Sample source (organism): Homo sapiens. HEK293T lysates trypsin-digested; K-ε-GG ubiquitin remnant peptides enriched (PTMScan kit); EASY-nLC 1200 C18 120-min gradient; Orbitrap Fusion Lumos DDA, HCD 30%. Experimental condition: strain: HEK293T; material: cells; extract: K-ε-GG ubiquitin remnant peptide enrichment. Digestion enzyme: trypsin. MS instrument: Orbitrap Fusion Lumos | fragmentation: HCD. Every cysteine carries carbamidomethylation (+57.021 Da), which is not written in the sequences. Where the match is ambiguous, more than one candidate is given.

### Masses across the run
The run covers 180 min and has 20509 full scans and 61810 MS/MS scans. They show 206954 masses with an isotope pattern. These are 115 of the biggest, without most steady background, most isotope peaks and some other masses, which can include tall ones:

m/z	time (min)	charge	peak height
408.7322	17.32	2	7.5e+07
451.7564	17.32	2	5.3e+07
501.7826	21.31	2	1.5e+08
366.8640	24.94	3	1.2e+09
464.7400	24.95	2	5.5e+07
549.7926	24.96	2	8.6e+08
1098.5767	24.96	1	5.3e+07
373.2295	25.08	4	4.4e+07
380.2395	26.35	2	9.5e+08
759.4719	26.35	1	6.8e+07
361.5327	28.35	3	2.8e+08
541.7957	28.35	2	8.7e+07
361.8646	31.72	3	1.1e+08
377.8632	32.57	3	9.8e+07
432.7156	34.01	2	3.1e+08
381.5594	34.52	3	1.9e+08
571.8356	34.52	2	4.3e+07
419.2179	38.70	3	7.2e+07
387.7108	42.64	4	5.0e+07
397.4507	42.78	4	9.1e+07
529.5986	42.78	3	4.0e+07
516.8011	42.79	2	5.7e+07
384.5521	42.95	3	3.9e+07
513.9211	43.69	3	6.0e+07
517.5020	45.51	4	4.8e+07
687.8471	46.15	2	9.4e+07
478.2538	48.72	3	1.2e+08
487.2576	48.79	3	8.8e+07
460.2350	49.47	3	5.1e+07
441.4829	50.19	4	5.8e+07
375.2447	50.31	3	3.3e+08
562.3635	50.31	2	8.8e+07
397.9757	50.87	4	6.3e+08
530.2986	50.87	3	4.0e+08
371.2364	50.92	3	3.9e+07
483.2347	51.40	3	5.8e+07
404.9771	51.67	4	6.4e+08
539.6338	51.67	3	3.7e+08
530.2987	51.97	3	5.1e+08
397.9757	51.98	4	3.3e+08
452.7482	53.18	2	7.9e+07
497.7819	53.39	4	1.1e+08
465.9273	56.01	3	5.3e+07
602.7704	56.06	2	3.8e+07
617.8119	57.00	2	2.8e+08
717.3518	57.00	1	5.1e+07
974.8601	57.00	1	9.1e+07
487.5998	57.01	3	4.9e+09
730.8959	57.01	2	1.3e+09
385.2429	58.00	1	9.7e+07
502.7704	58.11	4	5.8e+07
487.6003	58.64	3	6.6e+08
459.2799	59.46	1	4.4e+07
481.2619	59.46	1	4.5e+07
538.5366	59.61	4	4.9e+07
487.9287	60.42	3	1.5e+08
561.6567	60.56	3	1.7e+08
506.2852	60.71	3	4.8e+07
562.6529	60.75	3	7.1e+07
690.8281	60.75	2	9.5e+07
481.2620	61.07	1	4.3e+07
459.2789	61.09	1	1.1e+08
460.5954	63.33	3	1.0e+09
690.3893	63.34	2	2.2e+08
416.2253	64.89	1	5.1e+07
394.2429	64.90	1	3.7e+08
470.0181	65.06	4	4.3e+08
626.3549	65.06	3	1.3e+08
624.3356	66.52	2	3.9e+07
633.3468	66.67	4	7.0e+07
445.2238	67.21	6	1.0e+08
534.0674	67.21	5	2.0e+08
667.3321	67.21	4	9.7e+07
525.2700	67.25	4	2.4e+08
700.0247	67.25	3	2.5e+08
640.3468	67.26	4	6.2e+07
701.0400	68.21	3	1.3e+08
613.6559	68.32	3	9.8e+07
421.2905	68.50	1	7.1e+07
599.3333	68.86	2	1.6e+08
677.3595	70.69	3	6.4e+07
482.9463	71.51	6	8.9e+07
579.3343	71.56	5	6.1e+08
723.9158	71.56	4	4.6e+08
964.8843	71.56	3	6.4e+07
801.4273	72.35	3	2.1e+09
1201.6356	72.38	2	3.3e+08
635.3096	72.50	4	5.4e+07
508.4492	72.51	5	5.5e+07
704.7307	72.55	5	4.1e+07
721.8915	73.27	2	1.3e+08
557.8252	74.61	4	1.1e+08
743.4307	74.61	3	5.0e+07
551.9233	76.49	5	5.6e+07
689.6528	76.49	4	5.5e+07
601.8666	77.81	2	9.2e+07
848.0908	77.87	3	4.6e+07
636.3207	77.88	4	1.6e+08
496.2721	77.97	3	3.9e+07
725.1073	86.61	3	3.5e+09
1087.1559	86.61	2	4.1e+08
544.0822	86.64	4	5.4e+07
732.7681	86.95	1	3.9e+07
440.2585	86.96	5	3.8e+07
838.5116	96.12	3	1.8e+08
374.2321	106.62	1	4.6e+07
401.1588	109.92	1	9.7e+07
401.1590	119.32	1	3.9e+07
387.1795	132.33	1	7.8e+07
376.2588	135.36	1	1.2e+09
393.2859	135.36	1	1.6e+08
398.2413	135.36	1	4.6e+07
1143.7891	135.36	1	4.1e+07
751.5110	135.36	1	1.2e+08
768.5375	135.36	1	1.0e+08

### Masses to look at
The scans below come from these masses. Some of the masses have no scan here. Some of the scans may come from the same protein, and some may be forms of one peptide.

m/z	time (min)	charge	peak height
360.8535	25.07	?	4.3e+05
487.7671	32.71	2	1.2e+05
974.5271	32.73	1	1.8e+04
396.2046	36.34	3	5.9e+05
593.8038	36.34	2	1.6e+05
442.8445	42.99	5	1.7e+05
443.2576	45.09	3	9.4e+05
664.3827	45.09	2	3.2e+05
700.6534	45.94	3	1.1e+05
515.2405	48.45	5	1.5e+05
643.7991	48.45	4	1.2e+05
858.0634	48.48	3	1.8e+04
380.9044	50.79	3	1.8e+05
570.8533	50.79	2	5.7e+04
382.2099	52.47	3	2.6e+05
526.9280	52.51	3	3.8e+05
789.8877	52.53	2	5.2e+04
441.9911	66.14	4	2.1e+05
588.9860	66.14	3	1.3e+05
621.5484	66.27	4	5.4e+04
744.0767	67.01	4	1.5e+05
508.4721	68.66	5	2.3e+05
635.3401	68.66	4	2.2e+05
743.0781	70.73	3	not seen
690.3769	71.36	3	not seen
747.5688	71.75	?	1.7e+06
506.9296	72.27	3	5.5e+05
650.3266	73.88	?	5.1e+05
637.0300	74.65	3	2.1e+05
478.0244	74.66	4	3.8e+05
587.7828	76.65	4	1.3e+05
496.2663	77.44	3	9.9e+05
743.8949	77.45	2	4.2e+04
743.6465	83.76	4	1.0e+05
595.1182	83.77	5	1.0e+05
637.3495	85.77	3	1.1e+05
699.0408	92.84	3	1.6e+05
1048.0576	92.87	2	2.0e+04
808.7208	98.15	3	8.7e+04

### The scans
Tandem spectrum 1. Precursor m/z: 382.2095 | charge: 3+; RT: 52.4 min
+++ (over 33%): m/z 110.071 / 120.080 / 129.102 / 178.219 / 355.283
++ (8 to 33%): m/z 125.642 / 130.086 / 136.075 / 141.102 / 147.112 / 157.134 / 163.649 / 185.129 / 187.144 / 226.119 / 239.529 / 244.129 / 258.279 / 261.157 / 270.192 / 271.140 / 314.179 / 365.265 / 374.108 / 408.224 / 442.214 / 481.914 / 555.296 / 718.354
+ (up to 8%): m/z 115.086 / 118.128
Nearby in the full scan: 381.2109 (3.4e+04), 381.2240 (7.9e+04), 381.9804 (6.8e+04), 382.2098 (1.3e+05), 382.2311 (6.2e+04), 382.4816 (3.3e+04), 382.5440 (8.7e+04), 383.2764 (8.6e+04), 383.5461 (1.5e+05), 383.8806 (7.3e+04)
Best match: LAK(gg)YFFNK, 99%
From: Periodic tryptophan protein 2 homolog (PWP2, Q15269)
Fragment ions: 120.080 = F immonium, 129.102 = y_1-H2O, 130.086 = y_1-NH3, 136.075 = Y immonium, 147.112 = y_1, 157.134 = a_2, 185.129 = b_2, 244.129 = y_2-NH3, 261.157 = y_2, 408.224 = y_3, 555.296 = y_4, 718.354 = y_5

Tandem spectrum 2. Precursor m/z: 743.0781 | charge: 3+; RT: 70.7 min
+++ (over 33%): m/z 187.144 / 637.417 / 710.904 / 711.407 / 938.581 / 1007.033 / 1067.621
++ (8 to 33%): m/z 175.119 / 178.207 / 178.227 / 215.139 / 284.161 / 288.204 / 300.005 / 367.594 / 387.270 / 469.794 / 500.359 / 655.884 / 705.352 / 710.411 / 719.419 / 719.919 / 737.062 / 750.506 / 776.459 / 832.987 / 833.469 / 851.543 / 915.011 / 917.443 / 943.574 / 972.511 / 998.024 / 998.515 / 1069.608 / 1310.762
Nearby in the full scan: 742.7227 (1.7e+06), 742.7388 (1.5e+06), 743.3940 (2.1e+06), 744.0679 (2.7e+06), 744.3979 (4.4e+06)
Best match: no reliable match

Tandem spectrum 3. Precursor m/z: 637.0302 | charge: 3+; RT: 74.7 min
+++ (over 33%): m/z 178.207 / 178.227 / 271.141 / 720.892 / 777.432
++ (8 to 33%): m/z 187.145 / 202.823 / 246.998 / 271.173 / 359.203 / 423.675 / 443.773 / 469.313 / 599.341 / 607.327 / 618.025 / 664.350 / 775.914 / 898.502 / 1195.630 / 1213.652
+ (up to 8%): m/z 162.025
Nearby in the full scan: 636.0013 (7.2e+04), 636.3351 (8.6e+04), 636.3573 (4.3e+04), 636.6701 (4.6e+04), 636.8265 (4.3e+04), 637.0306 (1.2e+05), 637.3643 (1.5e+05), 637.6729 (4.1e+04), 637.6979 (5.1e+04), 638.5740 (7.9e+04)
Best match: LK(gg)LLNPDDLREEIVK, 99%
From: Ankyrin repeat and LEM domain-containing protein 2 (ANKLE2, Q86XL3)
Fragment ions: 443.773 = y_7²⁺, 469.313 = b_3, 599.341 = y_5-H2O, 607.327 = y_10²⁺, 664.350 = y_11²⁺, 720.892 = y_12²⁺, 775.914 = b_12²⁺, 777.432 = y_13²⁺, 898.502 = y_14²⁺, 1195.630 = y_10-H2O, 1213.652 = y_10

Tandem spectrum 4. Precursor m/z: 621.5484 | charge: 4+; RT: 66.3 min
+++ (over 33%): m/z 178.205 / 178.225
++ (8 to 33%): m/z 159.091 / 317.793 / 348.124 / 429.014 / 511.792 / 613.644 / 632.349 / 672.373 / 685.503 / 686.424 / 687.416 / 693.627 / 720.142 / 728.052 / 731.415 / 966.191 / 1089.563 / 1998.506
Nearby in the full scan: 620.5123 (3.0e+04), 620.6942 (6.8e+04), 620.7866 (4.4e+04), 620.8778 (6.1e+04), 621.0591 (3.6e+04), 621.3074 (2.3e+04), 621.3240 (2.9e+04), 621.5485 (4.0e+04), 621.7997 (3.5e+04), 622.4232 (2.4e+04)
Best match: LCSWNHYNMQYALAVSK(gg)QR, 60%
From: Periodic tryptophan protein 2 homolog (PWP2, Q15269), if the peptide is right
Fragment ions: 159.091 = W immonium, 632.349 = y_4, 731.415 = y_5

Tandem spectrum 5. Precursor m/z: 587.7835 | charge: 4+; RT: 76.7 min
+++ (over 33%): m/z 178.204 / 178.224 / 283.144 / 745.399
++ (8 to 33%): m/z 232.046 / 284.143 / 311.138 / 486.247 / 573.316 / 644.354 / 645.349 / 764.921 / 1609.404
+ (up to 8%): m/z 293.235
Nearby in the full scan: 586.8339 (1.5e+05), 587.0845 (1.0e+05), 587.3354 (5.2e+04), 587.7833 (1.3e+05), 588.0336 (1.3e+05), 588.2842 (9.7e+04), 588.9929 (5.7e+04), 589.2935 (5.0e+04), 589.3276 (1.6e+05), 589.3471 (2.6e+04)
Best match: YFFNK(gg)EGDFNNLTAAAFHK, 60%
From: Periodic tryptophan protein 2 homolog (PWP2, Q15269), if the peptide is right
Fragment ions: 283.144 = a_2, 311.138 = b_2, 573.316 = y_5, 644.354 = y_6, 745.399 = y_7

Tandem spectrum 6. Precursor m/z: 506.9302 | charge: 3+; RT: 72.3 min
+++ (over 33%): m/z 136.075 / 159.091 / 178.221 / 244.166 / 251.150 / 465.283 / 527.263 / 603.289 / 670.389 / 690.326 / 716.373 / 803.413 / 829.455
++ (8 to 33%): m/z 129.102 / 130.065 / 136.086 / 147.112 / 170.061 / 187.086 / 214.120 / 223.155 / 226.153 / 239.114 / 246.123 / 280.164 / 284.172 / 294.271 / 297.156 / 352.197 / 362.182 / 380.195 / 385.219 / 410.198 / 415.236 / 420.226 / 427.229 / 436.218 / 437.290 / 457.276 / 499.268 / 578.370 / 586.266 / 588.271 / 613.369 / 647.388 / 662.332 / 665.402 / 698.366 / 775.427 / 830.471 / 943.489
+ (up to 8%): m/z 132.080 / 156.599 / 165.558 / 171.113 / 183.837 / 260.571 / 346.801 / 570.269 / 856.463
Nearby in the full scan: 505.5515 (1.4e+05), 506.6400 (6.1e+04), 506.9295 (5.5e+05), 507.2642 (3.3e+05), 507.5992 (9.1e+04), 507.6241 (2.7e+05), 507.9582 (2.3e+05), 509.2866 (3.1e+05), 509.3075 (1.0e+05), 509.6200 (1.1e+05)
Best match: HLEFYLLW(diox)THK, 90%
From: Periodic tryptophan protein 2 homolog (PWP2, Q15269)
Fragment ions: 129.102 = y_1-H2O, 136.075 = Y immonium, 147.112 = y_1, 159.091 = W immonium, 223.155 = a_2, 239.114 = TH internal, 251.150 = b_2, 284.172 = y_2, 352.197 = a_3, 362.182 = b_3-H2O, 380.195 = b_3, 385.219 = y_3, 415.236 = y_6²⁺, 499.268 = a_4, 527.263 = b_4, 570.269 = LW(diox)TH internal, 586.266 = y_4-NH3, 603.289 = y_4, 662.332 = a_5, 690.326 = b_5, 698.366 = y_5-H2O, 716.373 = y_5, 803.413 = b_6, 829.455 = y_6

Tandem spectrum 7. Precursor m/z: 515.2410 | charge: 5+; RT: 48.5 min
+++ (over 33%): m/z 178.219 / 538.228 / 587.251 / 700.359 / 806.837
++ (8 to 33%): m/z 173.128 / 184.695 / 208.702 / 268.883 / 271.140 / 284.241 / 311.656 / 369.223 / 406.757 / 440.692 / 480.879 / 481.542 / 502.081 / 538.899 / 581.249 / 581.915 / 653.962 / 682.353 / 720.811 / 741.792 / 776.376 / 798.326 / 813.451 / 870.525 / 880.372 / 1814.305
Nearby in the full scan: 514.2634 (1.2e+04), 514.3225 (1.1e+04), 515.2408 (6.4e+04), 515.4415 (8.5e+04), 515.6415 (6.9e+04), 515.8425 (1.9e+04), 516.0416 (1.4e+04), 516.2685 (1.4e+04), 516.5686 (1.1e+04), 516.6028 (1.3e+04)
Best match: LK(gg)EQSIFGDHRDEEEETHMK, 90%
From: Drebrin (DBN1, Q16643)
Fragment ions: 480.879 = y_11³⁺, 538.228 = y_13³⁺, 587.251 = y_14³⁺, 653.962 = y_16³⁺, 682.353 = b_5-H2O, 700.359 = b_5, 720.811 = y_11²⁺, 798.326 = y_13-NH3²⁺, 806.837 = y_13²⁺, 813.451 = b_6, 880.372 = y_14²⁺

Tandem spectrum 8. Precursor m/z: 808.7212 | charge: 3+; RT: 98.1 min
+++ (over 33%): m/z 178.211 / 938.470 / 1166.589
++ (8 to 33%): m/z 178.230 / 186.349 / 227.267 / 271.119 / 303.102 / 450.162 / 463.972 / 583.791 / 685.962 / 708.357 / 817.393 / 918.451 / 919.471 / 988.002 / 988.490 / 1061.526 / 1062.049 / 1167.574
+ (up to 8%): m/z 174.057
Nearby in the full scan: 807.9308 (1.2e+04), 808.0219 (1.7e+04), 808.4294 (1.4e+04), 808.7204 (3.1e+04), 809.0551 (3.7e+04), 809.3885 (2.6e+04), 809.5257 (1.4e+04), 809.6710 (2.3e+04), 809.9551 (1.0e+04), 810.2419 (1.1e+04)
Best match: (ac)-MEFVK(gg)CLGHPEEFYNLVR, 90%
From: Squalene synthase (FDFT1, P37268)
Fragment ions: 174.057 = b_1, 303.102 = b_2, 450.162 = b_3, 583.791 = y_9²⁺, 817.393 = y_13²⁺, 938.470 = y_14²⁺, 988.002 = y_15²⁺, 1061.526 = y_16²⁺, 1166.589 = y_9

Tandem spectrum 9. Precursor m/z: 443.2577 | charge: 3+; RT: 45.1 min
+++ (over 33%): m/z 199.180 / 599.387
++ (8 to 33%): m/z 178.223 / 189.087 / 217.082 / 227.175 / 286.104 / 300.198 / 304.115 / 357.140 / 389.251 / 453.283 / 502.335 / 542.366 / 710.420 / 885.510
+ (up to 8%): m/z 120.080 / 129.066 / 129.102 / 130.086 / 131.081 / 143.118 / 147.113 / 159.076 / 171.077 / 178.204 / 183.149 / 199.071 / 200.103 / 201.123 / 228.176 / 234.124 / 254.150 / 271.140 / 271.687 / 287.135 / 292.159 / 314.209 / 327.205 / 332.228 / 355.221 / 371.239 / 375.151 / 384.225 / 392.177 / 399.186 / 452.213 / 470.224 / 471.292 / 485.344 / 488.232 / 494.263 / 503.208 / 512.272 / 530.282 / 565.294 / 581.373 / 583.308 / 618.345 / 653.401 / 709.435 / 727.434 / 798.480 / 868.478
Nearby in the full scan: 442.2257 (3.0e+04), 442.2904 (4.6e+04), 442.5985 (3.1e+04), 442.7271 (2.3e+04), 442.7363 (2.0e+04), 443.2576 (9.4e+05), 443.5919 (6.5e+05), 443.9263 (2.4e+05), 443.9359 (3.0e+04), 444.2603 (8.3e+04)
Best match: LLSESAQPLK(gg)K, 99%
From: Thioredoxin-related transmembrane protein 1 (TMX1, Q9H3N1)
Fragment ions: 129.102 = y_1-H2O, 130.086 = y_1-NH3, 131.081 = SA-CO internal, 147.113 = y_1, 159.076 = SA internal, 189.087 = SE-CO internal, 199.071 = SE-H2O internal, 199.180 = a_2, 200.103 = AQ internal, 201.123 = LS internal, 217.082 = SE internal, 227.175 = b_2, 286.104 = SES-H2O internal, 287.135 = SAQ internal, 300.198 = y_4²⁺, 304.115 = SES internal, 314.209 = b_3, 371.239 = y_2-H2O, 375.151 = SESA internal, 389.251 = y_2, 453.283 = PLK(gg) internal, 502.335 = y_3, 512.272 = b_5-H2O, 530.282 = b_5, 581.373 = y_4-H2O, 583.308 = b_6-H2O, 599.387 = y_4, 710.420 = y_5-NH3, 798.480 = y_6, 885.510 = y_7

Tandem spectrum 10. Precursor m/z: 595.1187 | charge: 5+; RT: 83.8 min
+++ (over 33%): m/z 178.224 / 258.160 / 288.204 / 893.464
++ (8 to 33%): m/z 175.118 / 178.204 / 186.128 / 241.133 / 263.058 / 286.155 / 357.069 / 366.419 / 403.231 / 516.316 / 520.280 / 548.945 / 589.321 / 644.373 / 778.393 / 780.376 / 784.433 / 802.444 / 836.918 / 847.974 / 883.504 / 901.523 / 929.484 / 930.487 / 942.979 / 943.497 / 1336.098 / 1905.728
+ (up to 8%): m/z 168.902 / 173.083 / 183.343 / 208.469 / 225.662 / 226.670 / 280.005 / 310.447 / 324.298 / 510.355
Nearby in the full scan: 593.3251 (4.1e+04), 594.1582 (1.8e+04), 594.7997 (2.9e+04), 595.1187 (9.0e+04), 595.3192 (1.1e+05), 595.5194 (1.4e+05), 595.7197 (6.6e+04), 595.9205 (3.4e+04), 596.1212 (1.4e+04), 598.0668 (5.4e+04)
Best match: WVPEITHHCPK(gg)TPFLLVGTQIDLR, 90%
From: Cell division control protein 42 homolog (CDC42, P60953)
Fragment ions: 175.118 = y_1, 258.160 = a_2, 286.155 = b_2, 288.204 = y_2, 403.231 = y_3, 516.316 = y_4, 644.373 = y_5, 784.433 = y_7-H2O, 802.444 = y_7, 883.504 = y_8-H2O

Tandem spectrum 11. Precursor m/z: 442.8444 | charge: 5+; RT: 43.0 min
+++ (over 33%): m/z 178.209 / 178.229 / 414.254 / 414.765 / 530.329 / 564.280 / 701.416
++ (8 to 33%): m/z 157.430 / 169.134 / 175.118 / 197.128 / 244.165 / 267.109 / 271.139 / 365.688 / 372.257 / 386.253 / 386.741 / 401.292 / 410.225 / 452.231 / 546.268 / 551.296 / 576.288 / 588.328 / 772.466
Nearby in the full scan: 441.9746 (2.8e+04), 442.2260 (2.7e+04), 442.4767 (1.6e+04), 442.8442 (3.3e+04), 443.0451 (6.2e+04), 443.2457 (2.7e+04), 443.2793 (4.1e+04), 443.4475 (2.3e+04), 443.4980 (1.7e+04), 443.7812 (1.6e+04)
Best match: EHPTVVPSHK(gg)SPVLDTKPK, 90%
From: Chloride channel CLIC-like protein 1 (CLCC1, Q96S66)
Fragment ions: 244.165 = y_2, 267.109 = b_2, 372.257 = y_3, 546.268 = b_5-H2O, 564.280 = b_5, 588.328 = y_5, 701.416 = y_6

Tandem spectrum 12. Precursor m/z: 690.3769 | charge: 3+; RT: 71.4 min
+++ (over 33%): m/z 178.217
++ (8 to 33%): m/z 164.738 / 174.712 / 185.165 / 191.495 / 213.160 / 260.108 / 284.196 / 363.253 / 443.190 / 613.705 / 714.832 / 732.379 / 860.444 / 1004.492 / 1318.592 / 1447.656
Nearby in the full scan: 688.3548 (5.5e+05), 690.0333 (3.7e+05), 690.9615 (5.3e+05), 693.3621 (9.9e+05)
Best match: LVAIIIQDAQGSQWEK(gg)R, 90%
From: Interleukin-4 receptor subunit alpha (IL4R, P24394)
Fragment ions: 185.165 = a_2, 213.160 = b_2, 284.196 = b_3, 443.190 = QDAQ internal, 714.832 = y_11-H2O²⁺, 732.379 = y_4, 860.444 = y_5, 1004.492 = y_7

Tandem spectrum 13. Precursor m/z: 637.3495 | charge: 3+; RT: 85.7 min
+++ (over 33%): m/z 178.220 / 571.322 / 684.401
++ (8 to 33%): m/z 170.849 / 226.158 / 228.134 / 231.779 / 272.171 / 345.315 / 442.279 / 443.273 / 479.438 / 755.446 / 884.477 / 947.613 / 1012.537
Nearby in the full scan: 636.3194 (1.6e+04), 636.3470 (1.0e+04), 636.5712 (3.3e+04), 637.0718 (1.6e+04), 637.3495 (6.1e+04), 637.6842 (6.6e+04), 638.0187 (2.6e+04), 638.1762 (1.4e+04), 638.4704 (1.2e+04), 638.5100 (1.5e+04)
Best match: LNESK(gg)LVQEALEAVPR, 99%
From: Periodic tryptophan protein 2 homolog (PWP2, Q15269)
Fragment ions: 228.134 = b_2, 272.171 = y_2, 442.279 = y_4, 571.322 = y_5, 684.401 = y_6, 755.446 = y_7, 884.477 = y_8, 1012.537 = y_9

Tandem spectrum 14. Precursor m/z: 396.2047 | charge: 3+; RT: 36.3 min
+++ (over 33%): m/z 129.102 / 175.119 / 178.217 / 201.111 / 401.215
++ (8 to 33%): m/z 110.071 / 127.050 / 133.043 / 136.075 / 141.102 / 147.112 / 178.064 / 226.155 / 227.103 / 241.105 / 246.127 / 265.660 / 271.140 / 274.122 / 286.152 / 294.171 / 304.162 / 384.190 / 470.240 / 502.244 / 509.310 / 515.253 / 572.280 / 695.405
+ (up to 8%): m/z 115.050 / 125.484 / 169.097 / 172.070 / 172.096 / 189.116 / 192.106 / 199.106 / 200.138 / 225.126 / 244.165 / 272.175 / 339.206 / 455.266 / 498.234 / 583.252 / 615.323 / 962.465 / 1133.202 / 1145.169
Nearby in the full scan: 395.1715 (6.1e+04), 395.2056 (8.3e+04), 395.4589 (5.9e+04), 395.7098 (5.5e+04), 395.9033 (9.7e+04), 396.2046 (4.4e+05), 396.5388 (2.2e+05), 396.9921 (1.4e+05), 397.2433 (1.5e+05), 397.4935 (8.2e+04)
Best match: VK(gg)CLGNPER, 99%
From: V-type proton ATPase catalytic subunit A (ATP6V1A, P38606)
Fragment ions: 133.043 = C(cam) immonium, 172.070 = GN internal, 175.119 = y_1, 192.106 = y_3-H2O²⁺, 199.106 = PE-CO internal, 201.111 = y_3²⁺, 227.103 = PE internal, 246.127 = CL-CO internal, 274.122 = CL internal, 286.152 = y_2-H2O, 304.162 = y_2, 384.190 = y_3-NH3, 401.215 = y_3, 498.234 = y_4-NH3, 502.244 = b_3, 515.253 = y_4, 572.280 = y_5, 615.323 = b_4

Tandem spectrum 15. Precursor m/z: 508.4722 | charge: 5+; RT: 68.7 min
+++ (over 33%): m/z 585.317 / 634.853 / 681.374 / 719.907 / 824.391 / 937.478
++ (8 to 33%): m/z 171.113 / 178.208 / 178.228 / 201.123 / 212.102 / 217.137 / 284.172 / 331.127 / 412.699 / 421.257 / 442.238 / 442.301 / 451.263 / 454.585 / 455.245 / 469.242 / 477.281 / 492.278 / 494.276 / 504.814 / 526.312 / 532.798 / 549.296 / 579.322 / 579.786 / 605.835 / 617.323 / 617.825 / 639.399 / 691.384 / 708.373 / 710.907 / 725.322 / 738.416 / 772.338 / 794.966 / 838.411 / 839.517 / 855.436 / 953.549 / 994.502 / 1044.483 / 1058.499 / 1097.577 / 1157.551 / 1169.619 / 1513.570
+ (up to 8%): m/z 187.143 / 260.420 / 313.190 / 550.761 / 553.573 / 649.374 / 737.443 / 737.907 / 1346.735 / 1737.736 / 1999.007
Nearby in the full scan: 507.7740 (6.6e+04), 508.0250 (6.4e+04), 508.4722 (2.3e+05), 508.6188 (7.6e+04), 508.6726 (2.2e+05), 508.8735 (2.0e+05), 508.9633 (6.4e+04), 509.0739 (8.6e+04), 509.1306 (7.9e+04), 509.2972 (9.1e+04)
Best match: VGSHITGGDIYGIVSENSLIK(gg)HK, 98%
From: V-type proton ATPase catalytic subunit A (ATP6V1A, P38606)
Fragment ions: 171.113 = GI internal, 201.123 = SL internal, 284.172 = y_2, 331.127 = SEN internal, 412.699 = b_9²⁺, 469.242 = b_10²⁺, 477.281 = y_7²⁺, 494.276 = b_5, 526.312 = y_3, 532.798 = y_8-H2O²⁺, 585.317 = y_9²⁺, 634.853 = y_10²⁺, 639.399 = y_4, 710.907 = y_12-H2O²⁺, 719.907 = y_12²⁺, 824.391 = b_9, 839.517 = y_6, 937.478 = b_10, 953.549 = y_7, 1157.551 = b_12, 1169.619 = y_9

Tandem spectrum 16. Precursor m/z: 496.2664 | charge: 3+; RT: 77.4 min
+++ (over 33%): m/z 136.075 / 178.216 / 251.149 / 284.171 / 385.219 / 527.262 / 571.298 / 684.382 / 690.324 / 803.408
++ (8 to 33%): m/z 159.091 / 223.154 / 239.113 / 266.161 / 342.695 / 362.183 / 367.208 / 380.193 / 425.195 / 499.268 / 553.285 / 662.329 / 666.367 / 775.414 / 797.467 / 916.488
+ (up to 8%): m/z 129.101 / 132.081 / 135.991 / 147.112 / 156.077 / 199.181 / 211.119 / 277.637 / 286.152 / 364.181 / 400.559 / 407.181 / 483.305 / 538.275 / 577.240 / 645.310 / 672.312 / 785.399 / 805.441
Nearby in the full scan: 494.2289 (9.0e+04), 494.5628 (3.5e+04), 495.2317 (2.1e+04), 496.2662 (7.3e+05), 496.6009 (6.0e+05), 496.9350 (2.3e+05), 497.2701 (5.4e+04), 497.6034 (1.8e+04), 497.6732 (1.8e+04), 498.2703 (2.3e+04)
Compared with scan 6, the neutral mass is about 31.99 Da lighter. Shared peaks include that scan's b_2, b_3, b_4, b_5, b_6, y_1, y_2 and y_3. Shifted by that mass: scan 6's y_4 to 571.298, y_5 to 684.382, y_6 to 797.467.
Best match: HLEFYLLWTHK, 99%
From: Periodic tryptophan protein 2 homolog (PWP2, Q15269)
Fragment ions: 129.101 = y_1-H2O, 136.075 = Y immonium, 147.112 = y_1, 159.091 = W immonium, 211.119 = TH-CO internal, 223.154 = a_2, 239.113 = TH internal, 251.149 = b_2, 266.161 = y_2-H2O, 277.637 = y_4-NH3²⁺, 284.171 = y_2, 286.152 = y_4²⁺, 342.695 = y_5²⁺, 362.183 = b_3-H2O, 367.208 = y_3-H2O, 380.193 = b_3, 385.219 = y_3, 407.181 = WTH-H2O internal, 425.195 = WTH internal, 499.268 = a_4, 527.262 = b_4, 538.275 = LWTH internal, 553.285 = y_4-H2O, 571.298 = y_4, 662.329 = a_5, 666.367 = y_5-H2O, 672.312 = b_5-H2O, 684.382 = y_5, 690.324 = b_5, 775.414 = a_6, 785.399 = b_6-H2O, 797.467 = y_6, 803.408 = b_6, 916.488 = b_7

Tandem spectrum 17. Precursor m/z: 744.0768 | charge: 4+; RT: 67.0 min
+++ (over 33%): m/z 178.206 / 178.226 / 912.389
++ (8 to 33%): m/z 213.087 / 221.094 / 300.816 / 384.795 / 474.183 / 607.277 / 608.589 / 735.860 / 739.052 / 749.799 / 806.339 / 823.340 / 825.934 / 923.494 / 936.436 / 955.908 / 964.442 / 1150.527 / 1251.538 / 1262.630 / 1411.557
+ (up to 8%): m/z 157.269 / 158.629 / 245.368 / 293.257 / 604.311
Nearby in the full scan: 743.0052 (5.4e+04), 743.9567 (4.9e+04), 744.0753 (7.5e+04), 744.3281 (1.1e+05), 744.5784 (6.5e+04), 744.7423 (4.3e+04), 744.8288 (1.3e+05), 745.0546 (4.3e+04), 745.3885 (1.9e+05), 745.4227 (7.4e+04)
Best match: YGISGEK(gg)DVSPDLSCADEISECYHK, 90%
From: Chloride channel CLIC-like protein 1 (CLCC1, Q96S66)
Fragment ions: 213.087 = PD internal, 221.094 = b_2, 607.277 = b_6, 608.589 = y_15³⁺, 749.799 = y_12²⁺, 806.339 = y_13²⁺, 823.340 = y_6, 912.389 = y_15²⁺, 936.436 = y_7, 955.908 = y_16²⁺, 964.442 = b_8, 1150.527 = b_10, 1251.538 = y_10, 1411.557 = y_11

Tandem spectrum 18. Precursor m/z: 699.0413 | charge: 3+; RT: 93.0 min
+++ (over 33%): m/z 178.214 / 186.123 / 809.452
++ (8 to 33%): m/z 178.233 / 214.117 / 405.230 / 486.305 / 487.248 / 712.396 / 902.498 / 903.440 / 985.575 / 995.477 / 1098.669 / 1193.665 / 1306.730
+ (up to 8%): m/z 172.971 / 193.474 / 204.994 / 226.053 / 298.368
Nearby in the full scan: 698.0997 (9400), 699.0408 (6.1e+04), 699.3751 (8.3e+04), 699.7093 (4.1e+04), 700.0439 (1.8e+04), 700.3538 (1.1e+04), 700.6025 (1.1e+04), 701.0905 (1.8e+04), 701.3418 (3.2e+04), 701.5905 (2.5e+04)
Best match: NVFDEAILAALEPPEPK(gg)K, 85%; else NVFDEAILAALEPPEPKK(gg), 5%
From: Cell division control protein 42 homolog (CDC42, P60953)
Fragment ions for the first candidate: 186.123 = a_2, 214.117 = b_2, 405.230 = y_6²⁺, 486.305 = y_3, 712.396 = y_5, 809.452 = y_6, 1193.665 = y_10, 1306.730 = y_11

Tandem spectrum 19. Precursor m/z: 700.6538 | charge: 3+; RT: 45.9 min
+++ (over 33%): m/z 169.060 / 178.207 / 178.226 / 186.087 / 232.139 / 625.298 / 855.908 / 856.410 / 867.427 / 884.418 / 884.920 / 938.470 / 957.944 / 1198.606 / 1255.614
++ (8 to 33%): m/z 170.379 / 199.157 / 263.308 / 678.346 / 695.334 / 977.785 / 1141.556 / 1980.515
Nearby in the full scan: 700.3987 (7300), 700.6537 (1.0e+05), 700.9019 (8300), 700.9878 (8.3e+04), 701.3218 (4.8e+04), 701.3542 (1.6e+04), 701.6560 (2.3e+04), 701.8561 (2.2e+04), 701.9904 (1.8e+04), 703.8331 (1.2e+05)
Best match: GQM(ox)GPTEQGPYAK(gg)TYEGR, 99%
From: Chloride channel CLIC-like protein 1 (CLCC1, Q96S66)
Fragment ions: 169.060 = b_2-NH3, 186.087 = b_2, 232.139 = y_2, 625.298 = y_5, 855.908 = y_14²⁺, 856.410 = y_14²⁺ iso1, 867.427 = y_6, 884.418 = y_15²⁺, 884.920 = y_15²⁺ iso1, 938.470 = y_7, 957.944 = y_16²⁺, 1198.606 = y_9, 1255.614 = y_10

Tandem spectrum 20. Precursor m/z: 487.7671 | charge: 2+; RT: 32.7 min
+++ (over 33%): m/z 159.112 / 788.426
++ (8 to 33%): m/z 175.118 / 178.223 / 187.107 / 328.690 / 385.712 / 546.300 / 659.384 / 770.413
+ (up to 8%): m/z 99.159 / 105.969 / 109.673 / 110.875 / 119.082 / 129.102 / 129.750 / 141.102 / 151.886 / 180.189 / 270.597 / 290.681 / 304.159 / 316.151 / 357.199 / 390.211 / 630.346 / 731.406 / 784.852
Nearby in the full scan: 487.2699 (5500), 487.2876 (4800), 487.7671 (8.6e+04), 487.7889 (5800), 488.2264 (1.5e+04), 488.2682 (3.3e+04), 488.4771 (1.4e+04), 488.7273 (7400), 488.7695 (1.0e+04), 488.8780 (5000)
Best match: SVELK(gg)ER, 99%
From: Ankyrin repeat and LEM domain-containing protein 2 (ANKLE2, Q86XL3)
Fragment ions: 159.112 = a_2, 175.118 = y_1, 187.107 = b_2, 304.159 = y_2, 316.151 = b_3, 385.712 = y_5-H2O²⁺, 546.300 = y_3, 659.384 = y_4, 770.413 = y_5-H2O, 788.426 = y_5

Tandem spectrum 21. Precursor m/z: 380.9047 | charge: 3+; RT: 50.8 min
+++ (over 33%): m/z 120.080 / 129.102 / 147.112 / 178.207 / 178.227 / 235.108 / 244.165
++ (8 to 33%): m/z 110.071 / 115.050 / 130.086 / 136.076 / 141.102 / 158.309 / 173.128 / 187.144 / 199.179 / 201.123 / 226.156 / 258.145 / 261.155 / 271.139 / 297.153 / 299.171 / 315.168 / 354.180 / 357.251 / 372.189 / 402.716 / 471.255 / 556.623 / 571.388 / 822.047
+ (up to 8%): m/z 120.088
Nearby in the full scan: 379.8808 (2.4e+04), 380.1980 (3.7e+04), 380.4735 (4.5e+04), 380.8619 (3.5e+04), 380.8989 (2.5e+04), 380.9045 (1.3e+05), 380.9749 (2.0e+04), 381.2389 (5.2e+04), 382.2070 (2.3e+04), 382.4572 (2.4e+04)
Best match: EK(gg)VVTIIPK, 99%
From: Armadillo repeat-containing protein 10 (ARMC10, Q8N2F6)
Fragment ions: 129.102 = y_1-H2O, 130.086 = y_1-NH3, 147.112 = y_1, 226.156 = y_2-H2O, 244.165 = y_2, 354.180 = b_2-H2O, 357.251 = y_3, 372.189 = b_2, 471.255 = b_3, 571.388 = y_5

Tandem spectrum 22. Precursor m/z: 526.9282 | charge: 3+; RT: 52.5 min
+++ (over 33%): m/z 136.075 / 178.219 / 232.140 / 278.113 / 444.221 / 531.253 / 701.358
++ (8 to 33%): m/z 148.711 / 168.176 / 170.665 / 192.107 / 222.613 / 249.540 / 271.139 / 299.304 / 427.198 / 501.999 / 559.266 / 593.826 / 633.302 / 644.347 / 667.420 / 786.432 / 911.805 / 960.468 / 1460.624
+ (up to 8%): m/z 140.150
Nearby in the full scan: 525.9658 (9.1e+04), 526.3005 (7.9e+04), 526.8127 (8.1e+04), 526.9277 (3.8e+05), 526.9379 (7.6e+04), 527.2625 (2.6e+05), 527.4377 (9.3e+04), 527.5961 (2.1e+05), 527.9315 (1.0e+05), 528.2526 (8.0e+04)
Best match: YNVK(gg)CVGLSPDGR, 99%
From: Periodic tryptophan protein 2 homolog (PWP2, Q15269)
Fragment ions: 136.075 = Y immonium, 222.613 = y_4²⁺, 232.140 = y_2, 278.113 = b_2, 427.198 = y_4-NH3, 444.221 = y_4, 531.253 = y_5, 559.266 = K(gg)CVG internal, 644.347 = y_6, 701.358 = y_7, 960.468 = y_9

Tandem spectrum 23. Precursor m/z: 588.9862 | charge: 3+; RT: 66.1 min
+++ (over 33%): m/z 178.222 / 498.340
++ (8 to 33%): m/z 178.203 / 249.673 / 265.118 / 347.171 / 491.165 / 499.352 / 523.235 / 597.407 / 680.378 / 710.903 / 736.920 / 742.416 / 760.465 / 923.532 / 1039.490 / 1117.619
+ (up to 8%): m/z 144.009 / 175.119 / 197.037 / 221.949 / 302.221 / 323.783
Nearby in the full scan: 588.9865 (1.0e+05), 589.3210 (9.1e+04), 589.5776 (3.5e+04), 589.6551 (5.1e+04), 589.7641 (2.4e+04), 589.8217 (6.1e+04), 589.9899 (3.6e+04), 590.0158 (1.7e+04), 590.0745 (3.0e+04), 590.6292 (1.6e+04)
Best match: EYLK(gg)GHYYVPLLR, 99%
From: Ankyrin repeat and LEM domain-containing protein 2 (ANKLE2, Q86XL3)
Fragment ions: 175.119 = y_1, 249.673 = y_4²⁺, 265.118 = a_2, 498.340 = y_4, 597.407 = y_5, 680.378 = y_10²⁺, 736.920 = y_11²⁺, 760.465 = y_6, 923.532 = y_7, 1117.619 = y_9

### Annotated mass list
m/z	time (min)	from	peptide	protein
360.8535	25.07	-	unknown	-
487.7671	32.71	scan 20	SVELK(gg)ER	ANKLE2
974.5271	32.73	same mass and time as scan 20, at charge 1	SVELK(gg)ER	ANKLE2
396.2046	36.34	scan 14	VK(gg)CLGNPER	ATP6V1A
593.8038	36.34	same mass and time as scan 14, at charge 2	VK(gg)CLGNPER	ATP6V1A
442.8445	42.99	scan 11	EHPTVVPSHK(gg)SPVLDTKPK	CLCC1
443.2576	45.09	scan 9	LLSESAQPLK(gg)K	TMX1
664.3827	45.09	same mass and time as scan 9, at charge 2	LLSESAQPLK(gg)K	TMX1
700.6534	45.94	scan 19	GQM(ox)GPTEQGPYAK(gg)TYEGR	CLCC1
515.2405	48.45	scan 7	LK(gg)EQSIFGDHRDEEEETHMK	DBN1
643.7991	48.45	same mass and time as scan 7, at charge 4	LK(gg)EQSIFGDHRDEEEETHMK	DBN1
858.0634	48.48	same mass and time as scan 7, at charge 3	LK(gg)EQSIFGDHRDEEEETHMK	DBN1
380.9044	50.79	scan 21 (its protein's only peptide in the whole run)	EK(gg)VVTIIPK	ARMC10 (rests on one peptide)
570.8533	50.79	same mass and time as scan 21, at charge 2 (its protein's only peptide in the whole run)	EK(gg)VVTIIPK	ARMC10 (rests on one peptide)
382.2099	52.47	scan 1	LAK(gg)YFFNK	PWP2
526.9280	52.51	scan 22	YNVK(gg)CVGLSPDGR	PWP2
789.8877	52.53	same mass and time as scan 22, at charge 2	YNVK(gg)CVGLSPDGR	PWP2
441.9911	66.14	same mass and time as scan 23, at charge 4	EYLK(gg)GHYYVPLLR	ANKLE2
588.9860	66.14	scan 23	EYLK(gg)GHYYVPLLR	ANKLE2
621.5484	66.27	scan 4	LCSWNHYNMQYALAVSK(gg)QR (uncertain)	PWP2, if the peptide is right
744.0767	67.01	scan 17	YGISGEK(gg)DVSPDLSCADEISECYHK	CLCC1
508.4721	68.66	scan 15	VGSHITGGDIYGIVSENSLIK(gg)HK	ATP6V1A
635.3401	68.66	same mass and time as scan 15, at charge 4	VGSHITGGDIYGIVSENSLIK(gg)HK	ATP6V1A
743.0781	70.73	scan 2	unknown	-
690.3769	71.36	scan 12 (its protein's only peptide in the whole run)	LVAIIIQDAQGSQWEK(gg)R	IL4R (rests on one peptide)
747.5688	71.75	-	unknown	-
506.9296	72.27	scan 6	HLEFYLLW(diox)THK	PWP2
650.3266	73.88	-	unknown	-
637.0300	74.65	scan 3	LK(gg)LLNPDDLREEIVK	ANKLE2
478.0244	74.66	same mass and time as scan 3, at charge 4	LK(gg)LLNPDDLREEIVK	ANKLE2
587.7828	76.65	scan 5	YFFNK(gg)EGDFNNLTAAAFHK (uncertain)	PWP2, if the peptide is right
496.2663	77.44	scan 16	HLEFYLLWTHK	PWP2
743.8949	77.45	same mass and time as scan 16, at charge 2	HLEFYLLWTHK	PWP2
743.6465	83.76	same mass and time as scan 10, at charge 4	WVPEITHHCPK(gg)TPFLLVGTQIDLR	CDC42
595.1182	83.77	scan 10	WVPEITHHCPK(gg)TPFLLVGTQIDLR	CDC42
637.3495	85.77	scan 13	LNESK(gg)LVQEALEAVPR	PWP2
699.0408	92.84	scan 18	NVFDEAILAALEPPEPK(gg)K (site uncertain)	CDC42
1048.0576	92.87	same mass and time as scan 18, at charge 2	NVFDEAILAALEPPEPK(gg)K (site uncertain)	CDC42
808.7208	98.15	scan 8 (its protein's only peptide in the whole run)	(ac)-MEFVK(gg)CLGHPEEFYNLVR	FDFT1 (rests on one peptide)

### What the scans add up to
- Scans 1, 6, 13, 16 and 22: 4 peptides of Periodic tryptophan protein 2 homolog (PWP2, Q15269). These scans cover residues 56-68, 277-284, 769-784 and 815-825 of its 919 residues. Scans 4 and 5 may belong here too.
- Scans 3, 20 and 23: 3 peptides of Ankyrin repeat and LEM domain-containing protein 2 (ANKLE2, Q86XL3). These scans cover residues 72-86, 461-467 and 470-482 of its 938 residues.
- Scans 10 and 18: 2 peptides of Cell division control protein 42 homolog (CDC42, P60953). These scans cover residues 97-120 and 167-184 of its 191 residues.
- Scans 11, 17 and 19: 3 peptides of Chloride channel CLIC-like protein 1 (CLCC1, Q96S66). These scans cover residues 46-70, 402-419 and 454-472 of its 551 residues.
- Scans 14 and 15: 2 peptides of V-type proton ATPase catalytic subunit A (ATP6V1A, P38606). These scans cover residues 143-165 and 392-400 of its 617 residues.